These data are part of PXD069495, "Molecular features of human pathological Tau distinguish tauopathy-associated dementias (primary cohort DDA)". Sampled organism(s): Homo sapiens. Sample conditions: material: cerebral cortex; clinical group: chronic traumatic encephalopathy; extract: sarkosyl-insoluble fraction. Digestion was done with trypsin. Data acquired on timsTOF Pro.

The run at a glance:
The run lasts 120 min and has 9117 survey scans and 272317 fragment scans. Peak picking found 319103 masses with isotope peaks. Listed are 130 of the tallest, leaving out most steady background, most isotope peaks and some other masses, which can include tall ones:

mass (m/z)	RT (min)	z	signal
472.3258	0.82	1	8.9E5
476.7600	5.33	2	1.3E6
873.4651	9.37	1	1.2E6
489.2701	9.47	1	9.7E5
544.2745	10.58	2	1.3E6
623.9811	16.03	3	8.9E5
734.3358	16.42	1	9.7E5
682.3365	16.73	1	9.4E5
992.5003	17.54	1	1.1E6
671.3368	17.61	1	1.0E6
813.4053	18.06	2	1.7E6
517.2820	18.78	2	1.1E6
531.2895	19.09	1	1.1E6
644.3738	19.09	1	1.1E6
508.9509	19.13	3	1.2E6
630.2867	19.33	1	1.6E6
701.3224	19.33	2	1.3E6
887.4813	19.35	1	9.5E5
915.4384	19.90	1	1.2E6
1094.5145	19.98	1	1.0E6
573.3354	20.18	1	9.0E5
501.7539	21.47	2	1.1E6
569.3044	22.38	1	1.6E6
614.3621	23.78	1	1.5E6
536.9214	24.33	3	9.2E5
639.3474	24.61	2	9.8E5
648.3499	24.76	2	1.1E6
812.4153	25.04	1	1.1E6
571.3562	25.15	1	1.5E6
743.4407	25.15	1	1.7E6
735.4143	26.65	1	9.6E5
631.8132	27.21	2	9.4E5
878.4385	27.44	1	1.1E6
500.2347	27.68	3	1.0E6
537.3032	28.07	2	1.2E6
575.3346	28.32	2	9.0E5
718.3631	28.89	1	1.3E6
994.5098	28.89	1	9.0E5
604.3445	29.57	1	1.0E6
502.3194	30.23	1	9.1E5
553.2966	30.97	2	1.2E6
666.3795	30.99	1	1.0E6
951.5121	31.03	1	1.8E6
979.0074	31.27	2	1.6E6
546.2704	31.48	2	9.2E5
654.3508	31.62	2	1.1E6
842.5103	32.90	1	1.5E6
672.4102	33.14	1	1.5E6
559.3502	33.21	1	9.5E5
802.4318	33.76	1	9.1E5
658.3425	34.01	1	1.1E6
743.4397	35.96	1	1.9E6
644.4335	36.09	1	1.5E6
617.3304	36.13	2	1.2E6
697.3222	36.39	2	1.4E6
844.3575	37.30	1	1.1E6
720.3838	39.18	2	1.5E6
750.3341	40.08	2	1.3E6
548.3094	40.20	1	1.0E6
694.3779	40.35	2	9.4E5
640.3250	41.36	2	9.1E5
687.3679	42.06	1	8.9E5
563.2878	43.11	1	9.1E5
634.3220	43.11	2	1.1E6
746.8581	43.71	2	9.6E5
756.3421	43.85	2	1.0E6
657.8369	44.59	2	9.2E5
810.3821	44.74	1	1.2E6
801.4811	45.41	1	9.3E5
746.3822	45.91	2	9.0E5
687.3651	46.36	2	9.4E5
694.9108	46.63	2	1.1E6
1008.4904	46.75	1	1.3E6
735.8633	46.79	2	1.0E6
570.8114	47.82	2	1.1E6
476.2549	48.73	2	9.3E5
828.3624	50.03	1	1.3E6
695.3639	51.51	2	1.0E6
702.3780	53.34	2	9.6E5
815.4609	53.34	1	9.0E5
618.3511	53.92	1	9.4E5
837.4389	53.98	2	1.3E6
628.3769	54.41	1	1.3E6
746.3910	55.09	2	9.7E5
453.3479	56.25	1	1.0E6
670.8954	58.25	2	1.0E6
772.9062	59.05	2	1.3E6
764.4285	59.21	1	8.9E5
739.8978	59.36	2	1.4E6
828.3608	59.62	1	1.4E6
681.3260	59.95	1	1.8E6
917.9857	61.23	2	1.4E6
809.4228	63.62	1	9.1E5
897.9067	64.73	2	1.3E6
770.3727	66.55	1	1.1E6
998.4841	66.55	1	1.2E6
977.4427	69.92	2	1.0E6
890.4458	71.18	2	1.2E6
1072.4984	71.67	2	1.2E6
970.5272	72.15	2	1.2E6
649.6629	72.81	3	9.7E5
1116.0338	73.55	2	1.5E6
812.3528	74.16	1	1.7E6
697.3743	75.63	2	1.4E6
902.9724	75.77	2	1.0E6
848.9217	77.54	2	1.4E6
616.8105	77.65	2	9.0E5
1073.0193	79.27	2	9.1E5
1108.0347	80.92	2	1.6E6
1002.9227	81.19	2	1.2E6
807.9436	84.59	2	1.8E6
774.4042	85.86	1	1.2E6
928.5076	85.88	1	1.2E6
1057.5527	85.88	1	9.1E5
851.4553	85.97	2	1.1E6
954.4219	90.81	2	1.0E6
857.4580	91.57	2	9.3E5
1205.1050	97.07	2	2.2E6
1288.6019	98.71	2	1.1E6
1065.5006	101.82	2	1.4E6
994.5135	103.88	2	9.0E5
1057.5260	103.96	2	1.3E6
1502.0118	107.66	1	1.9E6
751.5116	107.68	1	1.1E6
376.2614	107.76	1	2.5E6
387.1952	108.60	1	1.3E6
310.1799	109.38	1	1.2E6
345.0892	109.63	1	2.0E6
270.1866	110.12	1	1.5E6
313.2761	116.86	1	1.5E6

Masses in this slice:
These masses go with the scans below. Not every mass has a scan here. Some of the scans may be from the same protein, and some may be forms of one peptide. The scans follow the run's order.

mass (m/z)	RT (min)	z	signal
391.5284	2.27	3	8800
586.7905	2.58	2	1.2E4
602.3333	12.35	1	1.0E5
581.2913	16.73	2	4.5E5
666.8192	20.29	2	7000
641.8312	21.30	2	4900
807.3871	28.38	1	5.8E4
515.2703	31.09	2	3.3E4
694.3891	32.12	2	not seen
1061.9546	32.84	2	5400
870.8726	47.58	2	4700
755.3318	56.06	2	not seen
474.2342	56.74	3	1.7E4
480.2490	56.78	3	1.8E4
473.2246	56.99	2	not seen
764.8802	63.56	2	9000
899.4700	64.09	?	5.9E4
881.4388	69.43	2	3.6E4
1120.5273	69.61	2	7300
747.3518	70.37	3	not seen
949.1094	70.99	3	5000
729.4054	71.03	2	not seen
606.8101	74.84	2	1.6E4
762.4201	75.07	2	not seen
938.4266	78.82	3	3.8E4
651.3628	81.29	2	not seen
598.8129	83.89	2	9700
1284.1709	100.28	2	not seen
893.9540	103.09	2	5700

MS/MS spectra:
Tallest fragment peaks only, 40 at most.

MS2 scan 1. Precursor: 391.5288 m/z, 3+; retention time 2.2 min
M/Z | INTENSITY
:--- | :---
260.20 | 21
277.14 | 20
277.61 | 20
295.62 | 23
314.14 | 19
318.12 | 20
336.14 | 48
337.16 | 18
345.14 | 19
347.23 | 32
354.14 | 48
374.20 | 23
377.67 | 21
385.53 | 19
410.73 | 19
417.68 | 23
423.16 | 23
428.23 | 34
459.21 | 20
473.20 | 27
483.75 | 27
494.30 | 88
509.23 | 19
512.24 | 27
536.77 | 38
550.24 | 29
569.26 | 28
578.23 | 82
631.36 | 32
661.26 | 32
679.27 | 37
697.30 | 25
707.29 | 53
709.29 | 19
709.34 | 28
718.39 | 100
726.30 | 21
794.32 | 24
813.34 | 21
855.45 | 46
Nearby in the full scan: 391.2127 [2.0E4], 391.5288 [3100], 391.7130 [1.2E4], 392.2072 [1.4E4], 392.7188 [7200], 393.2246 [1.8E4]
Best candidate: TSEHSHFSLK
Est. probability: 0.99
Source protein: Glutamate decarboxylase 2 (GAD2, Q05329)
Explained peaks:
m/z 718.39: y6
m/z 494.30: y4
m/z 354.14: int. SEH
m/z 855.45: y7
m/z 679.27: b6
m/z 428.23: y7^2+
m/z 661.26: b6-H2O
m/z 347.23: y3
m/z 631.36: y5
m/z 483.75: y8-H2O^2+
m/z 260.20: y2
m/z 509.23: int. HSHF
m/z 385.53: precursor-H2O^3+

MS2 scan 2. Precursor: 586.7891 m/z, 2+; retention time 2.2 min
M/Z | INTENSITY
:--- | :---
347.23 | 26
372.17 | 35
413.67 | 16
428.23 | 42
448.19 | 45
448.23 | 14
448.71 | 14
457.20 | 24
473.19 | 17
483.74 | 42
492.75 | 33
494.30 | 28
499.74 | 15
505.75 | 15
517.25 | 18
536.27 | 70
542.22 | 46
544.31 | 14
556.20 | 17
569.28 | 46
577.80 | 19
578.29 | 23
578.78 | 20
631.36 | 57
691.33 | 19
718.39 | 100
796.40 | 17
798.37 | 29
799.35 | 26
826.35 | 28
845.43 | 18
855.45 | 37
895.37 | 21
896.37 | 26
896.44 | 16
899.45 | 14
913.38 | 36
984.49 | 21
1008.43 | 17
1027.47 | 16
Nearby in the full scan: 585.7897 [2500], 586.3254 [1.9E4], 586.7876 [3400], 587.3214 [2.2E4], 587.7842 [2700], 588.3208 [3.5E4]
The same neutral mass as scan 1, at another charge and at about the same time. Shared peaks include scan 1's y3, y4, y5, y6, y7 and y7^2+.
Best candidate: TSEHSHFSLK
Est. probability: 0.99
Source protein: Glutamate decarboxylase 2 (GAD2, Q05329)
Explained peaks:
m/z 718.39: y6
m/z 536.27: y9^2+
m/z 631.36: y5
m/z 542.22: b5
m/z 448.19: b8-H2O^2+
m/z 483.74: y8-H2O^2+
m/z 428.23: y7^2+
m/z 855.45: y7
m/z 913.38: b8
m/z 372.17: int. SHF
m/z 492.75: y8^2+
m/z 494.30: y4
m/z 826.35: b7
m/z 347.23: y3
m/z 457.20: b8^2+
m/z 895.37: b8-H2O
m/z 984.49: y8
m/z 413.67: b7^2+

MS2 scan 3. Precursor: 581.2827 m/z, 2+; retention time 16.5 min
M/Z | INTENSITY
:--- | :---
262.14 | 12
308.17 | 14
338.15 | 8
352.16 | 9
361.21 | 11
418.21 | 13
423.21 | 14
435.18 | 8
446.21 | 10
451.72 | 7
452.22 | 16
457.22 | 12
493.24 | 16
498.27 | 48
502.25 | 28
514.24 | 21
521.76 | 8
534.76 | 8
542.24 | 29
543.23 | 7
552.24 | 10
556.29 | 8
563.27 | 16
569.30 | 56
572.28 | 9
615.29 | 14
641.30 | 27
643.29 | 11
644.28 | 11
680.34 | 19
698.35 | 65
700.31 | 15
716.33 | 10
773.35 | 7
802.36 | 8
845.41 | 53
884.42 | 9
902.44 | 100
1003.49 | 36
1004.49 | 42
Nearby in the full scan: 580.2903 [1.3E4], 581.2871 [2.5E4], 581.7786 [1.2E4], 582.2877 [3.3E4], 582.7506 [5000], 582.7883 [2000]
Best candidate: GTTGFEAHVDK
Est. probability: 0.99
Source protein: Glutamate decarboxylase 2 (GAD2, Q05329)
Explained peaks:
m/z 902.44: y8
m/z 698.35: y6
m/z 569.30: y5
m/z 845.41: y7
m/z 498.27: y4
m/z 1004.49: y9 iso1
m/z 1003.49: y9
m/z 502.25: y9^2+
m/z 680.34: y6-H2O
m/z 493.24: y9-H2O^2+
m/z 423.21: y7^2+
m/z 308.17: int. AHV
m/z 262.14: y2
m/z 361.21: y3
m/z 446.21: b5-H2O
m/z 352.16: int. HVD
m/z 572.28: precursor-H2O^2+
m/z 884.42: y8-H2O
m/z 338.15: int. EAH
m/z 451.72: y8^2+

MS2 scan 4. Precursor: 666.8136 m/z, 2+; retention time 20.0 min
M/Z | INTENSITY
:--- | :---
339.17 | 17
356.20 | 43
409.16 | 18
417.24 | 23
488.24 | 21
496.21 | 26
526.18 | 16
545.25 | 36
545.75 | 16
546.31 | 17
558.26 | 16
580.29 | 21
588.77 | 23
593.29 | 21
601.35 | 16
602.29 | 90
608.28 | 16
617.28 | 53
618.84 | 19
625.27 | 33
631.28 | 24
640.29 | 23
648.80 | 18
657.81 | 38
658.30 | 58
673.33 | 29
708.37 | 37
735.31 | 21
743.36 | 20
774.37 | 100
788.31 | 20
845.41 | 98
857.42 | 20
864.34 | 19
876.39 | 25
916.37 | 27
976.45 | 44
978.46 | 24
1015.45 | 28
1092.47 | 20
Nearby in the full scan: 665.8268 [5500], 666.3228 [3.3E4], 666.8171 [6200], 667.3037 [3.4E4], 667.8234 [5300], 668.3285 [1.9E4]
Best candidate: VGSDHEYQVNGK
Est. probability: 0.99
Source protein: Septin-9 (SEPTIN9, Q9UHD8)
Explained peaks:
m/z 658.30: precursor-NH3^2+
m/z 617.28: y11^2+
m/z 657.81: precursor-H2O^2+
m/z 708.37: y6
m/z 545.25: y9^2+
m/z 625.27: b6
m/z 1015.45: b9
m/z 916.37: b8
m/z 496.21: b5
m/z 588.77: y10^2+
m/z 417.24: y4
m/z 788.31: b7
m/z 608.28: y11-H2O^2+

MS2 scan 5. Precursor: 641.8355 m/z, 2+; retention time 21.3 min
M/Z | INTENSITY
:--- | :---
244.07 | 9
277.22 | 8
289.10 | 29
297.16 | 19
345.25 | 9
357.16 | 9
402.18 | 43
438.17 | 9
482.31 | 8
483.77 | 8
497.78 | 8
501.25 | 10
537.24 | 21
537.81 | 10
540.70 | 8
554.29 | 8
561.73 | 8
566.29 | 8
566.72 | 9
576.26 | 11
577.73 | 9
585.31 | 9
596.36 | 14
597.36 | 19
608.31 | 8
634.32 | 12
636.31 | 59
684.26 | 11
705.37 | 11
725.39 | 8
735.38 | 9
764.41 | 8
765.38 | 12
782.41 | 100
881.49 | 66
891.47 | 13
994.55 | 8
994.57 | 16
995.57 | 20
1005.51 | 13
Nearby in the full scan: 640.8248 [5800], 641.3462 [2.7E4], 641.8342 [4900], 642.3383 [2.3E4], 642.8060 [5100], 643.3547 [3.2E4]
Best candidate: NC(+71.04)LVGENHVVK
Est. probability: 0.99
Source protein: Isoform 4 of Tyrosine-protein kinase ABL2 (ABL2, P42684-4) (or a close relative)
Explained peaks:
m/z 782.41: y7
m/z 881.49: y8
m/z 402.18: b3
m/z 289.10: b2
m/z 994.57: y9
m/z 596.36: y5
m/z 765.38: y7-NH3
m/z 501.25: b4
m/z 438.17: int. GENH
m/z 345.25: y3
m/z 482.31: y4
m/z 497.78: y9^2+
m/z 725.39: y6
m/z 764.41: y7-H2O

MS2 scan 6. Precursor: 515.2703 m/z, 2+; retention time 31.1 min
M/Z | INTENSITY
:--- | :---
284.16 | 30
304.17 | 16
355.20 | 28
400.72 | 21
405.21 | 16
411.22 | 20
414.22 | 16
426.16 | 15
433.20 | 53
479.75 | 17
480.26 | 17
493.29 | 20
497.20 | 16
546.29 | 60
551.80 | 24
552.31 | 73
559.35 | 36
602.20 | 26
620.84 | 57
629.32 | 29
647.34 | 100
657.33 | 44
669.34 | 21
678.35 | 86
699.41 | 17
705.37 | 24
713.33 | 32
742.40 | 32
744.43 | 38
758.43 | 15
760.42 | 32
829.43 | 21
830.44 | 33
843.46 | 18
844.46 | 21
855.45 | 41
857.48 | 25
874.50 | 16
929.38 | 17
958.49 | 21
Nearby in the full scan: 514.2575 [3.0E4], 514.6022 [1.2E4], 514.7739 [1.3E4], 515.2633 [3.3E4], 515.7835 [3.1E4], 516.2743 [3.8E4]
Best candidate: ADT(-18.01)LTLEER
Est. probability: 0.85
Source protein: Septin-9 (SEPTIN9, Q9UHD8)
Explained peaks:
m/z 647.34: y5
m/z 546.29: y4
m/z 433.20: y3
m/z 760.42: y6
m/z 742.40: y6-H2O
m/z 629.32: y5-H2O
m/z 958.49: y8
m/z 843.46: y7
m/z 480.26: y8^2+ iso1
m/z 479.75: y8^2+
m/z 304.17: y2

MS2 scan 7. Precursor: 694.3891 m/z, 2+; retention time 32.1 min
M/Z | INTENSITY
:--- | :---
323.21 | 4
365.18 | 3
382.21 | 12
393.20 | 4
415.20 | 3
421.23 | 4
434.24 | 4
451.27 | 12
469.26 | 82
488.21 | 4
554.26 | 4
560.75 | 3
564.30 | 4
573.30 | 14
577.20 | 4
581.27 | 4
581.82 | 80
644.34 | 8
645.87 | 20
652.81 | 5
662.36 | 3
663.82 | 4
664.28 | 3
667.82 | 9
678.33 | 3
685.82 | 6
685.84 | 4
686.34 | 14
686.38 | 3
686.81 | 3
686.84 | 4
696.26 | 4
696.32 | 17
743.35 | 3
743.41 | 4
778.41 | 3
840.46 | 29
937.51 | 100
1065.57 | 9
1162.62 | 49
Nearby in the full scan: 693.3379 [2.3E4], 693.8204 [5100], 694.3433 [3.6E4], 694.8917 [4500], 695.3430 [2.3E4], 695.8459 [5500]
Best candidate: PKPQPPVAEATPR
Est. probability: 0.99
Source protein: Septin-9 (SEPTIN9, Q9UHD8)
Explained peaks:
m/z 937.51: y9
m/z 469.26: y9^2+
m/z 581.82: y11^2+
m/z 1162.62: y11
m/z 840.46: y8
m/z 645.87: y12^2+
m/z 573.30: y5
m/z 451.27: b4
m/z 1065.57: y10
m/z 644.34: y6
m/z 323.21: b3
m/z 434.24: b4-NH3
m/z 743.41: y7

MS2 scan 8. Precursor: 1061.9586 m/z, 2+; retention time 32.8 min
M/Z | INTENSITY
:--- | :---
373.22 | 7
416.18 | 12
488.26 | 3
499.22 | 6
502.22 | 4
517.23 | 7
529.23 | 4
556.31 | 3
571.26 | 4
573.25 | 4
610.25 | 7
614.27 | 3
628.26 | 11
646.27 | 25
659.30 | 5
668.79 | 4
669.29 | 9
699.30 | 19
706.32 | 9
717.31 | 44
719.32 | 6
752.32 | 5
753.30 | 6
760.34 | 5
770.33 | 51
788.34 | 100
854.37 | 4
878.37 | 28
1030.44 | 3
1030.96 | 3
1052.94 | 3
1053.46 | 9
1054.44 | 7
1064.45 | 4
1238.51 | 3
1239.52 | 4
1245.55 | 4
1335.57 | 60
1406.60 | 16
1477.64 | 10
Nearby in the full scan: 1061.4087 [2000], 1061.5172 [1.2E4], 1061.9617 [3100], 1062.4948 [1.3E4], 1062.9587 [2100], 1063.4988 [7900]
Best candidate: SQEATEAAPSC(+71.04)VGDM(+15.99)ADTPR
Est. probability: 0.90
Source protein: Septin-9 (SEPTIN9, Q9UHD8)
Explained peaks:
m/z 788.34: b8
m/z 1335.57: y12
m/z 770.33: b8-H2O
m/z 717.31: b7
m/z 878.37: y8
m/z 646.27: b6
m/z 699.30: b7-H2O
m/z 1406.60: y13
m/z 416.18: b4
m/z 628.26: b6-H2O
m/z 1477.64: y14
m/z 706.32: y6
m/z 517.23: b5
m/z 373.22: y3
m/z 499.22: b5-H2O
m/z 1245.55: b12
m/z 1239.52: y11 iso1
m/z 854.37: y16^2+
m/z 1238.51: y11
m/z 1052.94: precursor-H2O^2+

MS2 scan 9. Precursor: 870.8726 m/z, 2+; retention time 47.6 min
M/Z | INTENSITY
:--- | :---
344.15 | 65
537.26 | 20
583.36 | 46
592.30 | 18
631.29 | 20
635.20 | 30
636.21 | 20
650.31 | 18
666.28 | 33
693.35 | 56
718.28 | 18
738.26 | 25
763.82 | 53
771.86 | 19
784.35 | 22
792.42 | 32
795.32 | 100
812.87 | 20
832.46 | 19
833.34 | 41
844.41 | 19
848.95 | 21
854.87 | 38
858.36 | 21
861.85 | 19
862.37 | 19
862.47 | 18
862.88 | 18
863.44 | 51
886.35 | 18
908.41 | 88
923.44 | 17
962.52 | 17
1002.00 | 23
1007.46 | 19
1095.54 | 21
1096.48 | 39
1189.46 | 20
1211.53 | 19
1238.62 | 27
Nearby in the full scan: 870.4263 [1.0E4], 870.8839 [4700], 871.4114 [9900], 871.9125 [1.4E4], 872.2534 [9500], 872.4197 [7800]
Best candidate: DVEMGN(+0.98)SVIEENEM(+15.99)K
Est. probability: 0.80
Source protein: Excitatory amino acid transporter 1 (SLC1A3, P43003), if the peptide is right
Explained peaks:
m/z 795.32: y6
m/z 908.41: y7
m/z 344.15: b3
m/z 763.82: y13^2+
m/z 833.34: b8
m/z 666.28: y5
m/z 844.41: y7-CH4SO
m/z 862.37: precursor-NH3^2+
m/z 1007.46: y8
m/z 861.85: precursor-H2O^2+

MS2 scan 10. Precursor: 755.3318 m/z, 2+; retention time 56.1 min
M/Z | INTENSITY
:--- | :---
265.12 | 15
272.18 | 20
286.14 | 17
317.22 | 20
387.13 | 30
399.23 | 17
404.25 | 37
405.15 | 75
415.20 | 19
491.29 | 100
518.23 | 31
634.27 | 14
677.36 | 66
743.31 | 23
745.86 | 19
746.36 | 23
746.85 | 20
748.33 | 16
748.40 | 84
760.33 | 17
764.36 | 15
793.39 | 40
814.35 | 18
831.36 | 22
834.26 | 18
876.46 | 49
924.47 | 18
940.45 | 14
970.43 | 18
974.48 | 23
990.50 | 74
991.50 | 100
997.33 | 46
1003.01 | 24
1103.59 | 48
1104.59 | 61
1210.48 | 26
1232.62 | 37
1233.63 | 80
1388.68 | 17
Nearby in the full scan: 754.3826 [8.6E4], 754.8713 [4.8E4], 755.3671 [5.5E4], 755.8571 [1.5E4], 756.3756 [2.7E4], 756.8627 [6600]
Best candidate: WLDESDAEM(+15.99)ELR
Est. probability: 0.90
Source protein: Very-long-chain (3R)-3-hydroxyacyl-CoA dehydratase 3 (HACD3, Q9P035)
Explained peaks:
m/z 1210.48: y10
m/z 746.36: y6-H2O
m/z 272.18: a2
m/z 415.20: b3
m/z 399.23: y3-H2O
m/z 764.36: y6
Probably co-isolated: C(+71.04)TELNQAWSSLGK, 2+, precursor 754.36. Ions: y4 404.25, b3 405.15, y5 491.29, b4 518.23, y6 677.36, y7 748.40, b6 760.33, b7 831.36, y8 876.46, y9 990.50, y10 1103.59, y11 1232.62

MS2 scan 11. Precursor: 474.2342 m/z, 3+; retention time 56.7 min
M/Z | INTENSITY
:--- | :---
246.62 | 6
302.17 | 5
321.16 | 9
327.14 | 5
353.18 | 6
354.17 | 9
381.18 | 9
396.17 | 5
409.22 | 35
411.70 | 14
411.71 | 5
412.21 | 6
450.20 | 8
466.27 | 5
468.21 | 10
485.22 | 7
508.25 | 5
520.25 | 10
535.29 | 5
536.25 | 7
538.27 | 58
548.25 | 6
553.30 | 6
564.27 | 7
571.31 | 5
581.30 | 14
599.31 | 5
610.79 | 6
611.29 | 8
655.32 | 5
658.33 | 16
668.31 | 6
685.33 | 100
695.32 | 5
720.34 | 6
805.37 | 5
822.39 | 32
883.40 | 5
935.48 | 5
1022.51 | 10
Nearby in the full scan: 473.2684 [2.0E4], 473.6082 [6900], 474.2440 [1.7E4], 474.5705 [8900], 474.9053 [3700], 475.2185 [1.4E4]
Best candidate: DIT(-18.01)SSIHFEAYR
Est. probability: 0.35
Other contenders: DITS(-18.01)SIHFEAYR (0.25); D(-18.01)ITSSIHFEAYR (0.25)
Source protein: Septin-9 (SEPTIN9, Q9UHD8)
Explained peaks, assuming the first:
m/z 685.33: y5
m/z 538.27: y4
m/z 409.22: y3
m/z 822.39: y6
m/z 581.30: b6-H2O
m/z 411.70: y6^2+
m/z 1022.51: y8
m/z 468.21: b5-H2O
m/z 520.25: y4-H2O
m/z 381.18: b4-H2O
m/z 321.16: y2-NH3
m/z 485.22: int. HFEA
m/z 668.31: y5-NH3
m/z 571.31: a6
m/z 935.48: y7
m/z 805.37: y6-NH3
m/z 599.31: b6

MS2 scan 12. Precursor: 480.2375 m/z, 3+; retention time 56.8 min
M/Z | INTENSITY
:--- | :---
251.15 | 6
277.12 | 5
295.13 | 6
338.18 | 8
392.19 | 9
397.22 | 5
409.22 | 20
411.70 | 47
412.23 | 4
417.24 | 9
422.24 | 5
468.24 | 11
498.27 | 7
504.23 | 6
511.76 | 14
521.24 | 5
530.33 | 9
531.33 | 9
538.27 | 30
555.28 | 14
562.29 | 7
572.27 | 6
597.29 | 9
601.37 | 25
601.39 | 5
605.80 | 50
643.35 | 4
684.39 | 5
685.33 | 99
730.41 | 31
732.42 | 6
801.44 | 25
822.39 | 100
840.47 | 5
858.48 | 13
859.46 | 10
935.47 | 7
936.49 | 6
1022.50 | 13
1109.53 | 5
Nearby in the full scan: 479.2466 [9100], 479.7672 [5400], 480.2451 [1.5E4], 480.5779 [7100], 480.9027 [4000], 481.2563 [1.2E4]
Best candidate: DITSSIHFEAYR
Est. probability: 0.99
Source protein: Septin-9 (SEPTIN9, Q9UHD8)
Explained peaks:
m/z 822.39: y6
m/z 685.33: y5
m/z 605.80: y10^2+
m/z 411.70: y6^2+
m/z 538.27: y4
m/z 409.22: y3
m/z 555.28: y9^2+
m/z 511.76: y8^2+
m/z 1022.50: y8
m/z 468.24: y7^2+
m/z 597.29: y10-NH3^2+
m/z 392.19: y3-NH3
m/z 338.18: y2
m/z 935.47: y7
m/z 251.15: int. IH
m/z 504.23: b5
m/z 521.24: y4-NH3
m/z 1109.53: y9
m/z 277.12: int. FE

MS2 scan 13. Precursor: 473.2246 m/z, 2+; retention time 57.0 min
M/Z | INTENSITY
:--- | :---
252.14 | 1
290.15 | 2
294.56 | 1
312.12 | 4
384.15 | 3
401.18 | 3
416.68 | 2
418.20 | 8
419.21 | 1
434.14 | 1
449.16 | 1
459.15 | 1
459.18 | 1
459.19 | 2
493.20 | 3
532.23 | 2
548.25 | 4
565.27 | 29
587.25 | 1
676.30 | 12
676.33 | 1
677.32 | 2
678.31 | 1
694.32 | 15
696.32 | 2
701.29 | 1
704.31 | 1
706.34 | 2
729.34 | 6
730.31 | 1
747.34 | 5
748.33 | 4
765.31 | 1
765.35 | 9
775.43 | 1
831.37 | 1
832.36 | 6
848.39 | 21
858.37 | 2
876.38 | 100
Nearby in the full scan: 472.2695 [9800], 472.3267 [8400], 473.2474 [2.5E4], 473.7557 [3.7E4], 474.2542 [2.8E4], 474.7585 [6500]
Best candidate: no reliable match

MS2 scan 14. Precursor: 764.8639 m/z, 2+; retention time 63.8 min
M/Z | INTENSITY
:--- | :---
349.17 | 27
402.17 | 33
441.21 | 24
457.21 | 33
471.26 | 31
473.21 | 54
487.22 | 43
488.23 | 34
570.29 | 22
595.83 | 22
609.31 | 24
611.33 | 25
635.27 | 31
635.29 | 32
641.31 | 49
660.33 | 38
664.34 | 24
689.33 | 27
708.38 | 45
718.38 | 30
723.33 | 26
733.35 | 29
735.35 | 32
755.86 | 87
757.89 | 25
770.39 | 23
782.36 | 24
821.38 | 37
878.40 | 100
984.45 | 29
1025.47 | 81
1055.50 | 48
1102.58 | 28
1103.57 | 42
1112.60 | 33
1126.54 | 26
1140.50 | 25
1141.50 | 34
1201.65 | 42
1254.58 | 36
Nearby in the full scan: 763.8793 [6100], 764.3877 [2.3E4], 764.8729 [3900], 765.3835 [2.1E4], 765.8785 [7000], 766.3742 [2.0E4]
Best candidate: QFLDFGSVNAC(+71.04)EK
Est. probability: 0.90
Source protein: [Pyruvate dehydrogenase (acetyl-transferring)] kinase isozyme 1, mitochondrial (PDK1, Q15118)
Explained peaks:
m/z 878.40: y8
m/z 755.86: precursor-H2O^2+
m/z 1025.47: y9
m/z 487.22: b4-NH3
m/z 821.38: y7
m/z 1141.50: y10 iso1
m/z 635.27: y5
m/z 1140.50: y10

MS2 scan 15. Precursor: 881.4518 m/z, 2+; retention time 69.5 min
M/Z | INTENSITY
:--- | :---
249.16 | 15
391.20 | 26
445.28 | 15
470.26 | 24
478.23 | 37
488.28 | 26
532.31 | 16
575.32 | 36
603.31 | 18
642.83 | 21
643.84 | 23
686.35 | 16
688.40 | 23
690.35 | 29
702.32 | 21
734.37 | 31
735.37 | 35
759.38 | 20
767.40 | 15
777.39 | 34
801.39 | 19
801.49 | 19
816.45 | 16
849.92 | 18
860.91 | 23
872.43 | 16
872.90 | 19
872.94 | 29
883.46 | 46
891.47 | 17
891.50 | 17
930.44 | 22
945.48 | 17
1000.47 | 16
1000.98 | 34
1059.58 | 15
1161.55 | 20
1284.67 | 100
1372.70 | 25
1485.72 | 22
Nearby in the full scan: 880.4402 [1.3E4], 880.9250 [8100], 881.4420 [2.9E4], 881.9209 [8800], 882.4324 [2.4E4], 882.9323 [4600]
Best candidate: YINSPELELEELNAK
Est. probability: 0.90
Source protein: [Pyruvate dehydrogenase (acetyl-transferring)] kinase isozyme 1, mitochondrial (PDK1, Q15118)
Explained peaks:
m/z 1284.67: y11
m/z 478.23: b4
m/z 734.37: y13-H2O^2+
m/z 872.94: precursor-NH3^2+
m/z 391.20: b3
m/z 1485.72: y13
m/z 642.83: y11^2+
m/z 945.48: y8
m/z 686.35: y12^2+
m/z 872.43: precursor-H2O^2+
m/z 816.45: y7
m/z 249.16: a2
m/z 445.28: y4

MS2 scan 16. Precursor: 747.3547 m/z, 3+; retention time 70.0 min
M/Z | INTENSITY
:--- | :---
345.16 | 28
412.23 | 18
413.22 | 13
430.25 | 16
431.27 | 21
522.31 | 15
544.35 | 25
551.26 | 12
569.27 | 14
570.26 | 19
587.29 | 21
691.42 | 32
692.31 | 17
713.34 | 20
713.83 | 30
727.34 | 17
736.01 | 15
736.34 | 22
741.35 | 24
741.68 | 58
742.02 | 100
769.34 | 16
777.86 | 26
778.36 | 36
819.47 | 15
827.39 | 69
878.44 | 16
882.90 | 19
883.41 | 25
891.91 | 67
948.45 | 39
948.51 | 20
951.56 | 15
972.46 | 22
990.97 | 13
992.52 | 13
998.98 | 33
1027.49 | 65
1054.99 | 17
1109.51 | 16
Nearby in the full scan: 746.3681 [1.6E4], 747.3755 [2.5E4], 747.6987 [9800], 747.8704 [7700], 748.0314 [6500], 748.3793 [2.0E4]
Best candidate: WGTIEVENTTHC(+71.04)EFAYLR
Est. probability: 0.99
Source protein: Septin-9 (SEPTIN9, Q9UHD8)
Explained peaks:
m/z 742.02: precursor-NH3^3+ iso1
m/z 827.39: y13^2+
m/z 891.91: y14^2+
m/z 1027.49: y17^2+
m/z 741.68: precursor-NH3^3+
m/z 948.45: y15^2+
m/z 778.36: y12^2+ iso1
m/z 998.98: y16^2+
m/z 713.83: y11^2+ iso1
m/z 345.16: b3
m/z 777.86: y12^2+
m/z 883.41: y14-NH3^2+
m/z 741.35: precursor-H2O^3+
m/z 972.46: y7
m/z 587.29: b5
m/z 713.34: y11^2+
m/z 882.90: y14-H2O^2+
m/z 769.34: y12-NH3^2+
m/z 1109.51: y8
m/z 522.31: y4
m/z 569.27: b5-H2O

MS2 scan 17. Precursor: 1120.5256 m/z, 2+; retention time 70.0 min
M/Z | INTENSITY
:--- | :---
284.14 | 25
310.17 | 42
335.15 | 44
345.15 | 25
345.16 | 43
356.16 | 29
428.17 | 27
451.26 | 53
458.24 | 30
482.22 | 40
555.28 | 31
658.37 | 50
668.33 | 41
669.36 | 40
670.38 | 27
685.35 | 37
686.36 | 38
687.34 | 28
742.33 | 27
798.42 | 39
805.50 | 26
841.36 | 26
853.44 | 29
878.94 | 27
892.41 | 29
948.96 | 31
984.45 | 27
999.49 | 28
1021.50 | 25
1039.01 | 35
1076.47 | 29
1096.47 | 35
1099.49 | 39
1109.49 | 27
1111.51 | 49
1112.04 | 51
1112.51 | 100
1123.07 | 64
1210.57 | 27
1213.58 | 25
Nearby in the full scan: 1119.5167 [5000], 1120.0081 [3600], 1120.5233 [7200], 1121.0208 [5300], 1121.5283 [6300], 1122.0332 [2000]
Best candidate: WGTIEVENTTHC(+71.04)EFAYLR
Est. probability: 0.90
Source protein: Septin-9 (SEPTIN9, Q9UHD8)
Explained peaks:
m/z 451.26: y3
m/z 1111.51: precursor-H2O^2+
m/z 345.16: b3
m/z 668.33: b6-H2O
m/z 798.42: y6
m/z 686.36: b6
m/z 458.24: b4
m/z 1210.57: y9

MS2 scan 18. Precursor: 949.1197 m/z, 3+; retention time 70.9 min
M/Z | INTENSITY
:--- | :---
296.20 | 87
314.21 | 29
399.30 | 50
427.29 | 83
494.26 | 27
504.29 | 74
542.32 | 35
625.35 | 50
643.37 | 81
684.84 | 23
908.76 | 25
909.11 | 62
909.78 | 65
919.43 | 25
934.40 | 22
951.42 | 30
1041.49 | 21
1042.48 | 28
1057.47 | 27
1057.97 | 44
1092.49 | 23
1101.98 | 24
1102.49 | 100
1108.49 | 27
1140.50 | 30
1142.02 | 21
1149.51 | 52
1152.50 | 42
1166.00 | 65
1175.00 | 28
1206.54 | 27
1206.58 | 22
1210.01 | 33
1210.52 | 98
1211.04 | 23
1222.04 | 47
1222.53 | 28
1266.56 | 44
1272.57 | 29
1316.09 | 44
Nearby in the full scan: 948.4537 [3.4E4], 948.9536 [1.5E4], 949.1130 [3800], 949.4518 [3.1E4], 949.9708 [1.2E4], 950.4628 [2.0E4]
Best candidate: LTVIDTPGFGDHINNENC(+71.04)W(+15.99)QPIM(+15.99)K
Est. probability: 0.15
Other contenders: LTVIDTP(+15.99)GFGDHINNENC(+71.04)WQPIM(+15.99)K (0.15)
Source protein: Septin-9 (SEPTIN9, Q9UHD8), if the peptide is right
Explained peaks, assuming the first:
m/z 296.20: b3-H2O
m/z 427.29: b4
m/z 643.37: b6
m/z 504.29: y4
m/z 399.30: a4
m/z 625.35: b6-H2O
m/z 1316.09: y22^2+
m/z 1266.56: y21^2+
m/z 1152.50: y19^2+
m/z 542.32: b5
m/z 1210.01: y20^2+
m/z 951.42: y15^2+
m/z 314.21: b3
m/z 919.43: b17^2+
m/z 1101.98: y18^2+
m/z 1211.04: b21-H2O^2+

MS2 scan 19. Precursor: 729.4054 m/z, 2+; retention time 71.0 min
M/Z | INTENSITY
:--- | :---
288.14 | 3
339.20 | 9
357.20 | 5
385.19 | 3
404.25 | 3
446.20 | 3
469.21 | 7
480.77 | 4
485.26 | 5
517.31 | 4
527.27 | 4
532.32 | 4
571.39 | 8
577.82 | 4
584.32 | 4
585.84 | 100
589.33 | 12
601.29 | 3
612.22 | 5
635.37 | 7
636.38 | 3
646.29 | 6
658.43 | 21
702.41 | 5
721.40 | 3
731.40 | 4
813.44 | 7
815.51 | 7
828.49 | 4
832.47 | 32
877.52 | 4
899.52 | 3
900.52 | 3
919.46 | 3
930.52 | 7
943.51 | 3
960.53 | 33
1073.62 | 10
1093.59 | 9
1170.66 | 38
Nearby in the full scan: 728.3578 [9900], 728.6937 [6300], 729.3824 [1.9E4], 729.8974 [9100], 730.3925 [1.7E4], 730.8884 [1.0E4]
Best candidate: MGVPLQC(+71.04)SALLVR
Est. probability: 0.99
Source protein: Glutamate decarboxylase 2 (GAD2, Q05329)
Explained peaks:
m/z 585.84: y10^2+
m/z 1170.66: y10
m/z 960.53: y8
m/z 832.47: y7
m/z 658.43: y6
m/z 1073.62: y9
m/z 339.20: int. PLQ
m/z 571.39: y5
m/z 635.37: y11^2+
m/z 357.20: a4
m/z 480.77: y8^2+
m/z 288.14: b3
m/z 385.19: b4
m/z 943.51: y8-NH3

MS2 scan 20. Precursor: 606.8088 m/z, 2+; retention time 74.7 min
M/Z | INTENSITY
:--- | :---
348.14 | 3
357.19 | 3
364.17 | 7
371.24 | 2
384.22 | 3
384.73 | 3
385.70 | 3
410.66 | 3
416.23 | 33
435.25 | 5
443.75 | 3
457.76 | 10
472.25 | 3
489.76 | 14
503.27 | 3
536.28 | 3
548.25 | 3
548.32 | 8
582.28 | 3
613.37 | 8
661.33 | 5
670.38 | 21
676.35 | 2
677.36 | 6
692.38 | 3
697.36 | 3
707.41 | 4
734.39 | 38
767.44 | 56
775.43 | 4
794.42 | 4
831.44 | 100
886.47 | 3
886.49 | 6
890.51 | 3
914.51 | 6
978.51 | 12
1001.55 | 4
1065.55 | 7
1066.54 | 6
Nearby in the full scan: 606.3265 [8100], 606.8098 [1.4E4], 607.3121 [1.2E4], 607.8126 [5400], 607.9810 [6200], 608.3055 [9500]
Best candidate: FSFPGELLM(+15.99)R
Est. probability: 0.99
Source protein: Excitatory amino acid transporter 1 (SLC1A3, P43003) (or a close relative)
Explained peaks:
m/z 831.44: y7
m/z 767.44: y7-CH4SO
m/z 734.39: y6
m/z 416.23: y7^2+
m/z 670.38: y6-CH4SO
m/z 489.76: y8^2+
m/z 978.51: y8
m/z 457.76: y8-CH4SO^2+
m/z 613.37: y5-CH4SO
m/z 548.32: y4
m/z 364.17: b3-H2O
m/z 1065.55: y9
m/z 677.36: y5
m/z 914.51: y8-CH4SO
m/z 435.25: y3
m/z 1001.55: y9-CH4SO
m/z 384.22: y7-CH4SO^2+
m/z 371.24: y3-CH4SO

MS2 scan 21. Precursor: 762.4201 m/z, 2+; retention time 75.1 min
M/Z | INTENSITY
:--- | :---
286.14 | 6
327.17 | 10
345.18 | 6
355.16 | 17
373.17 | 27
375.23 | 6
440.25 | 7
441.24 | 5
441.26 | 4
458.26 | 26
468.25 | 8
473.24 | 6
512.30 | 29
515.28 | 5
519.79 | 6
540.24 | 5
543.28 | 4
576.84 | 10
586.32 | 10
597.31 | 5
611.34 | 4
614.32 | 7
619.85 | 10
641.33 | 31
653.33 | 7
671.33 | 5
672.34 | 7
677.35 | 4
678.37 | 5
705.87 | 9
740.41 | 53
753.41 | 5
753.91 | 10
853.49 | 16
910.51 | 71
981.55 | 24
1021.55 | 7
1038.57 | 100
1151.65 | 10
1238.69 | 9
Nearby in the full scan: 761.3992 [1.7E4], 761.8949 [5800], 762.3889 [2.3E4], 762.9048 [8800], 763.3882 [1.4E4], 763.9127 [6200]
Best candidate: LGDSLGAGIVEHLSR
Est. probability: 0.99
Source protein: Excitatory amino acid transporter 1 (SLC1A3, P43003)
Explained peaks:
m/z 1038.57: y10
m/z 910.51: y8
m/z 740.41: y6
m/z 641.33: y5
m/z 512.30: y4
m/z 373.17: b4
m/z 981.55: y9
m/z 355.16: b4-H2O
m/z 853.49: y7
m/z 1151.65: y11
m/z 619.85: y12^2+
m/z 753.91: precursor-NH3^2+
m/z 586.32: a7
m/z 705.87: y14^2+
m/z 1238.69: y12
m/z 468.25: b5-H2O
m/z 614.32: b7
m/z 1021.55: y10-NH3
m/z 653.33: b8-H2O
m/z 375.23: y3
m/z 286.14: b3
m/z 345.18: a4
m/z 519.79: y10^2+
m/z 671.33: b8
m/z 515.28: a6
m/z 753.41: precursor-H2O^2+
m/z 677.35: y13^2+
m/z 543.28: b6
m/z 611.34: y12-NH3^2+

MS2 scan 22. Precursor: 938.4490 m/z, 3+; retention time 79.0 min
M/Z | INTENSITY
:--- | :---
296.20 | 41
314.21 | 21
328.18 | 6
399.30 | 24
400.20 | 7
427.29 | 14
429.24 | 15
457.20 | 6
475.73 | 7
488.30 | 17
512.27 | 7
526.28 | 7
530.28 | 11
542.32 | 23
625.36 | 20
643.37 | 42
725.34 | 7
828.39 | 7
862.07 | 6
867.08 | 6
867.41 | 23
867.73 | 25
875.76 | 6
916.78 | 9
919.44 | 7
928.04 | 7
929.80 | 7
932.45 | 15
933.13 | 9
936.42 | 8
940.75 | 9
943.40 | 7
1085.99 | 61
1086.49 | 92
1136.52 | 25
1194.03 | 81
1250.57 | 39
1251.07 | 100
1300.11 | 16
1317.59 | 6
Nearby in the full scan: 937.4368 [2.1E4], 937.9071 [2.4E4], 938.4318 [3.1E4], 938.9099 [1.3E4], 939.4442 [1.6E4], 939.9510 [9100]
Best candidate: LTVIDTPGFGDHINNENC(+71.04)WQPIMK
Est. probability: 0.90
Source protein: Septin-9 (SEPTIN9, Q9UHD8)
Explained peaks:
m/z 1251.07: y21^2+ iso1
m/z 1086.49: y18^2+ iso1
m/z 1194.03: y20^2+
m/z 1085.99: y18^2+
m/z 643.37: b6
m/z 296.20: b3-H2O
m/z 1250.57: y21^2+
m/z 1136.52: y19^2+
m/z 542.32: b5
m/z 314.21: b3
m/z 625.36: b6-H2O
m/z 1300.11: y22^2+
m/z 932.45: precursor-H2O^3+
m/z 427.29: b4
m/z 919.44: b17^2+
m/z 867.08: y22^3+
m/z 328.18: int. VID

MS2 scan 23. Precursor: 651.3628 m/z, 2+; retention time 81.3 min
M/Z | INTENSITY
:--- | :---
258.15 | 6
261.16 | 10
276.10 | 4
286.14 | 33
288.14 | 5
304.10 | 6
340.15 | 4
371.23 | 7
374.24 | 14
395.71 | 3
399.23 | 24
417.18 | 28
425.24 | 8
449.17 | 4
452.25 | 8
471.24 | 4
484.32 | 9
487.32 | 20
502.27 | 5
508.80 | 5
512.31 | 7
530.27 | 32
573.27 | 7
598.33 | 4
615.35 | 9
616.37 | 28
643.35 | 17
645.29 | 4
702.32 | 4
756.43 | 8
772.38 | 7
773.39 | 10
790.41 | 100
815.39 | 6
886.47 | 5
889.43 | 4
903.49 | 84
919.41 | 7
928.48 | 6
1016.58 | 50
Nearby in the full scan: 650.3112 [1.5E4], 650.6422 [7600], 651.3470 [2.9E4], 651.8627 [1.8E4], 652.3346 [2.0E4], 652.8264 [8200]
Best candidate: DGIILC(+71.04)ELINK
Est. probability: 0.99
Source protein: Calponin-3 (CNN3, Q15417)
Explained peaks:
m/z 790.41: y6
m/z 903.49: y7
m/z 1016.58: y8
m/z 286.14: b3
m/z 530.27: int. ILC(+71.04)E
m/z 616.37: y5
m/z 417.18: int. LC(+71.04)E
m/z 399.23: b4
m/z 487.32: y4
m/z 374.24: y3
m/z 773.39: y6-NH3
m/z 261.16: y2
m/z 452.25: y7^2+
m/z 371.23: a4
m/z 512.31: b5
m/z 928.48: b8
m/z 258.15: a3
m/z 815.39: b7
m/z 304.10: int. C(+71.04)E
m/z 886.47: y7-NH3
m/z 508.80: y8^2+
m/z 276.10: int. C(+71.04)E-CO
m/z 395.71: y6^2+

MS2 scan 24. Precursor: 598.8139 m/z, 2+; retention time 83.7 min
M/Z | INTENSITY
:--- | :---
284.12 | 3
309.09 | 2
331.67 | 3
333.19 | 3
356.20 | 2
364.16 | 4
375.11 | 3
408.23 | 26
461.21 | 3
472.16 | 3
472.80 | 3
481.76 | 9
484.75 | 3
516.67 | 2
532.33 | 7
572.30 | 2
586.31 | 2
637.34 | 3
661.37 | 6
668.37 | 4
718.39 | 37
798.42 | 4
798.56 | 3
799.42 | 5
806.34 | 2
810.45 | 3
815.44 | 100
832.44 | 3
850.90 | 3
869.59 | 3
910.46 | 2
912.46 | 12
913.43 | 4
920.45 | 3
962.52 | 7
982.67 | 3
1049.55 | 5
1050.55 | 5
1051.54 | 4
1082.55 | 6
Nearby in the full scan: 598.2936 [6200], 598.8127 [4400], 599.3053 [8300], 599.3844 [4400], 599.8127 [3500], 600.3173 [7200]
Relative to scan 20, this peptide measures about 15.99 Da lighter. Moved by the same mass, divided by the ion's charge: scan 20's y4 to 532.33, y5 to 661.37, y6 to 718.39, y7 to 815.44, y7^2+ to 408.23.
Best candidate: FSFPGELLMR
Est. probability: 0.99
Source protein: Excitatory amino acid transporter 1 (SLC1A3, P43003) (or a close relative)
Explained peaks:
m/z 815.44: y7
m/z 718.39: y6
m/z 408.23: y7^2+
m/z 481.76: y8^2+
m/z 962.52: y8
m/z 532.33: y4
m/z 661.37: y5
m/z 1050.55: y9 iso1
m/z 1049.55: y9
m/z 364.16: b3-H2O
m/z 798.42: y7-NH3
m/z 284.12: int. PGE
m/z 461.21: b4-H2O

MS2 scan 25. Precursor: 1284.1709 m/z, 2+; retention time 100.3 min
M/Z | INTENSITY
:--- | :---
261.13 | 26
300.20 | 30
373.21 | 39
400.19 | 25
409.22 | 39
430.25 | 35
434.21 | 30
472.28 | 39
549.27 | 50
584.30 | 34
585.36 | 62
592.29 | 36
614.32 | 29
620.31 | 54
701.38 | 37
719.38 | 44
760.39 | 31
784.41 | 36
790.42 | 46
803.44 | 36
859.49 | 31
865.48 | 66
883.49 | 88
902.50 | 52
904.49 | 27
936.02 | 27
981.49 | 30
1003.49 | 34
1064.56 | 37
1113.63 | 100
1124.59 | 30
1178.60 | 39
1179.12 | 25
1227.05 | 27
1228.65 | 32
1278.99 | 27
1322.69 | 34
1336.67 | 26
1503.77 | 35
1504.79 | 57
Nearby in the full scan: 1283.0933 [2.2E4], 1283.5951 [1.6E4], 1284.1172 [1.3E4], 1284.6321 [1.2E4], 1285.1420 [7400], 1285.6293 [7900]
Best candidate: LVSATAGTTVYGAFDPLLAVADIC(+71.04)K
Est. probability: 0.90
Source protein: Glutamate decarboxylase 2 (GAD2, Q05329)
Explained peaks:
m/z 1113.63: y10
m/z 883.49: b10-H2O
m/z 1504.79: y14 iso1
m/z 620.31: y5
m/z 549.27: y4
m/z 790.42: y7
m/z 719.38: y6
m/z 472.28: b5
m/z 701.38: b8
m/z 1064.56: b11
m/z 784.41: b9-H2O
m/z 1503.77: y14
m/z 1228.65: y11
m/z 300.20: b3

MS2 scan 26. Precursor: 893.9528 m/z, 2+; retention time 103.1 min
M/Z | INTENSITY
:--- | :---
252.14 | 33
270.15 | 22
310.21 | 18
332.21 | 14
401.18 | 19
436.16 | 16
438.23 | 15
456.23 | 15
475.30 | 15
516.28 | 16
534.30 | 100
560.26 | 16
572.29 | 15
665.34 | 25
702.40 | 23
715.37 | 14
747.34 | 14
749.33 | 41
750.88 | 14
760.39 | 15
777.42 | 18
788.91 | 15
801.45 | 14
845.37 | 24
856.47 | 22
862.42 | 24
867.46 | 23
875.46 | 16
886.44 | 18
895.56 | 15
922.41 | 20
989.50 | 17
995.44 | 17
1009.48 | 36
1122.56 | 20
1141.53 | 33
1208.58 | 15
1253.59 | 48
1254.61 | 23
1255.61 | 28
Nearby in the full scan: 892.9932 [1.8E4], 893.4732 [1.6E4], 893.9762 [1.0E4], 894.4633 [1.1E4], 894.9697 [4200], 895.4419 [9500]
Best candidate: FIAC(+71.04)NEIFLMPATVF
Est. probability: 0.90
Source protein: Transmembrane protein 33 (TMEM33, P57088)
Explained peaks:
m/z 534.30: y5
m/z 1253.59: b10
m/z 749.33: b6
m/z 1009.48: b8
m/z 665.34: y6
m/z 845.37: b7-NH3
m/z 862.42: b7
m/z 270.15: int. PAT
m/z 1122.56: b9
m/z 516.28: y5-H2O

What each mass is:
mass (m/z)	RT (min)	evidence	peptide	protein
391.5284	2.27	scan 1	TSEHSHFSLK	GAD2
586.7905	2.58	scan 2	TSEHSHFSLK	GAD2
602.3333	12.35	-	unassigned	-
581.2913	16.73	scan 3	GTTGFEAHVDK	GAD2
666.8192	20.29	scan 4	VGSDHEYQVNGK	SEPTIN9
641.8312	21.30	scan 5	NC(+71.04)LVGENHVVK	ABL2 (or a close relative)
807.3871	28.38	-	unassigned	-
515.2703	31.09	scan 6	ADT(-18.01)LTLEER	SEPTIN9
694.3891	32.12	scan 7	PKPQPPVAEATPR	SEPTIN9
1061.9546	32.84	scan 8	SQEATEAAPSC(+71.04)VGDM(+15.99)ADTPR	SEPTIN9
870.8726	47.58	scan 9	DVEMGN(+0.98)SVIEENEM(+15.99)K (uncertain)	SLC1A3, if the peptide is right
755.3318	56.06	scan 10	WLDESDAEM(+15.99)ELR	HACD3
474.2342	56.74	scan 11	DIT(-18.01)SSIHFEAYR (site uncertain)	SEPTIN9
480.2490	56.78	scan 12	DITSSIHFEAYR	SEPTIN9
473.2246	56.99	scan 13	unassigned	-
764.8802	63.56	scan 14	QFLDFGSVNAC(+71.04)EK	PDK1
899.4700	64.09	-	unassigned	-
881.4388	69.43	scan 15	YINSPELELEELNAK	PDK1
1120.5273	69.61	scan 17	WGTIEVENTTHC(+71.04)EFAYLR	SEPTIN9
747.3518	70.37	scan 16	WGTIEVENTTHC(+71.04)EFAYLR	SEPTIN9
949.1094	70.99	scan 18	LTVIDTPGFGDHINNENC(+71.04)W(+15.99)QPIM(+15.99)K (only a guess)	SEPTIN9, if the peptide is right
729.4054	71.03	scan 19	MGVPLQC(+71.04)SALLVR	GAD2
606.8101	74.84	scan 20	FSFPGELLM(+15.99)R	SLC1A3 (or a close relative)
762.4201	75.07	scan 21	LGDSLGAGIVEHLSR	SLC1A3
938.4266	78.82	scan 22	LTVIDTPGFGDHINNENC(+71.04)WQPIMK	SEPTIN9
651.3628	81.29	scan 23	DGIILC(+71.04)ELINK	CNN3
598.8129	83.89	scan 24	FSFPGELLMR	SLC1A3 (or a close relative)
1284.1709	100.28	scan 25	LVSATAGTTVYGAFDPLLAVADIC(+71.04)K	GAD2
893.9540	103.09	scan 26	FIAC(+71.04)NEIFLMPATVF	TMEM33

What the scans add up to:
- Scans 1, 2, 3, 19 and 25: 4 peptides of Glutamate decarboxylase 2 (GAD2, Q05329). These scans cover residues 277-286, 331-355, 398-410 and 463-473 of its 585 residues.
- Scans 4, 6, 7, 8, 11, 12, 16, 17 and 22: 7 peptides of Septin-9 (SEPTIN9, Q9UHD8). These scans cover residues 225-257, 358-381, 446-454, 500-511, 520-537 and 550-561 of its 586 residues. Scan 18 may belong here too.
- Scans 14 and 15: 2 peptides of [Pyruvate dehydrogenase (acetyl-transferring)] kinase isozyme 1, mitochondrial (PDK1, Q15118). These scans cover residues 61-73 and 244-258 of its 436 residues.
- Scans 20, 21 and 24: 2 peptides of Excitatory amino acid transporter 1 (SLC1A3, P43003). These scans cover residues 81-90 and 485-499 of its 542 residues. 1 of the peptides could also come from a close relative. Scan 9 may belong here too.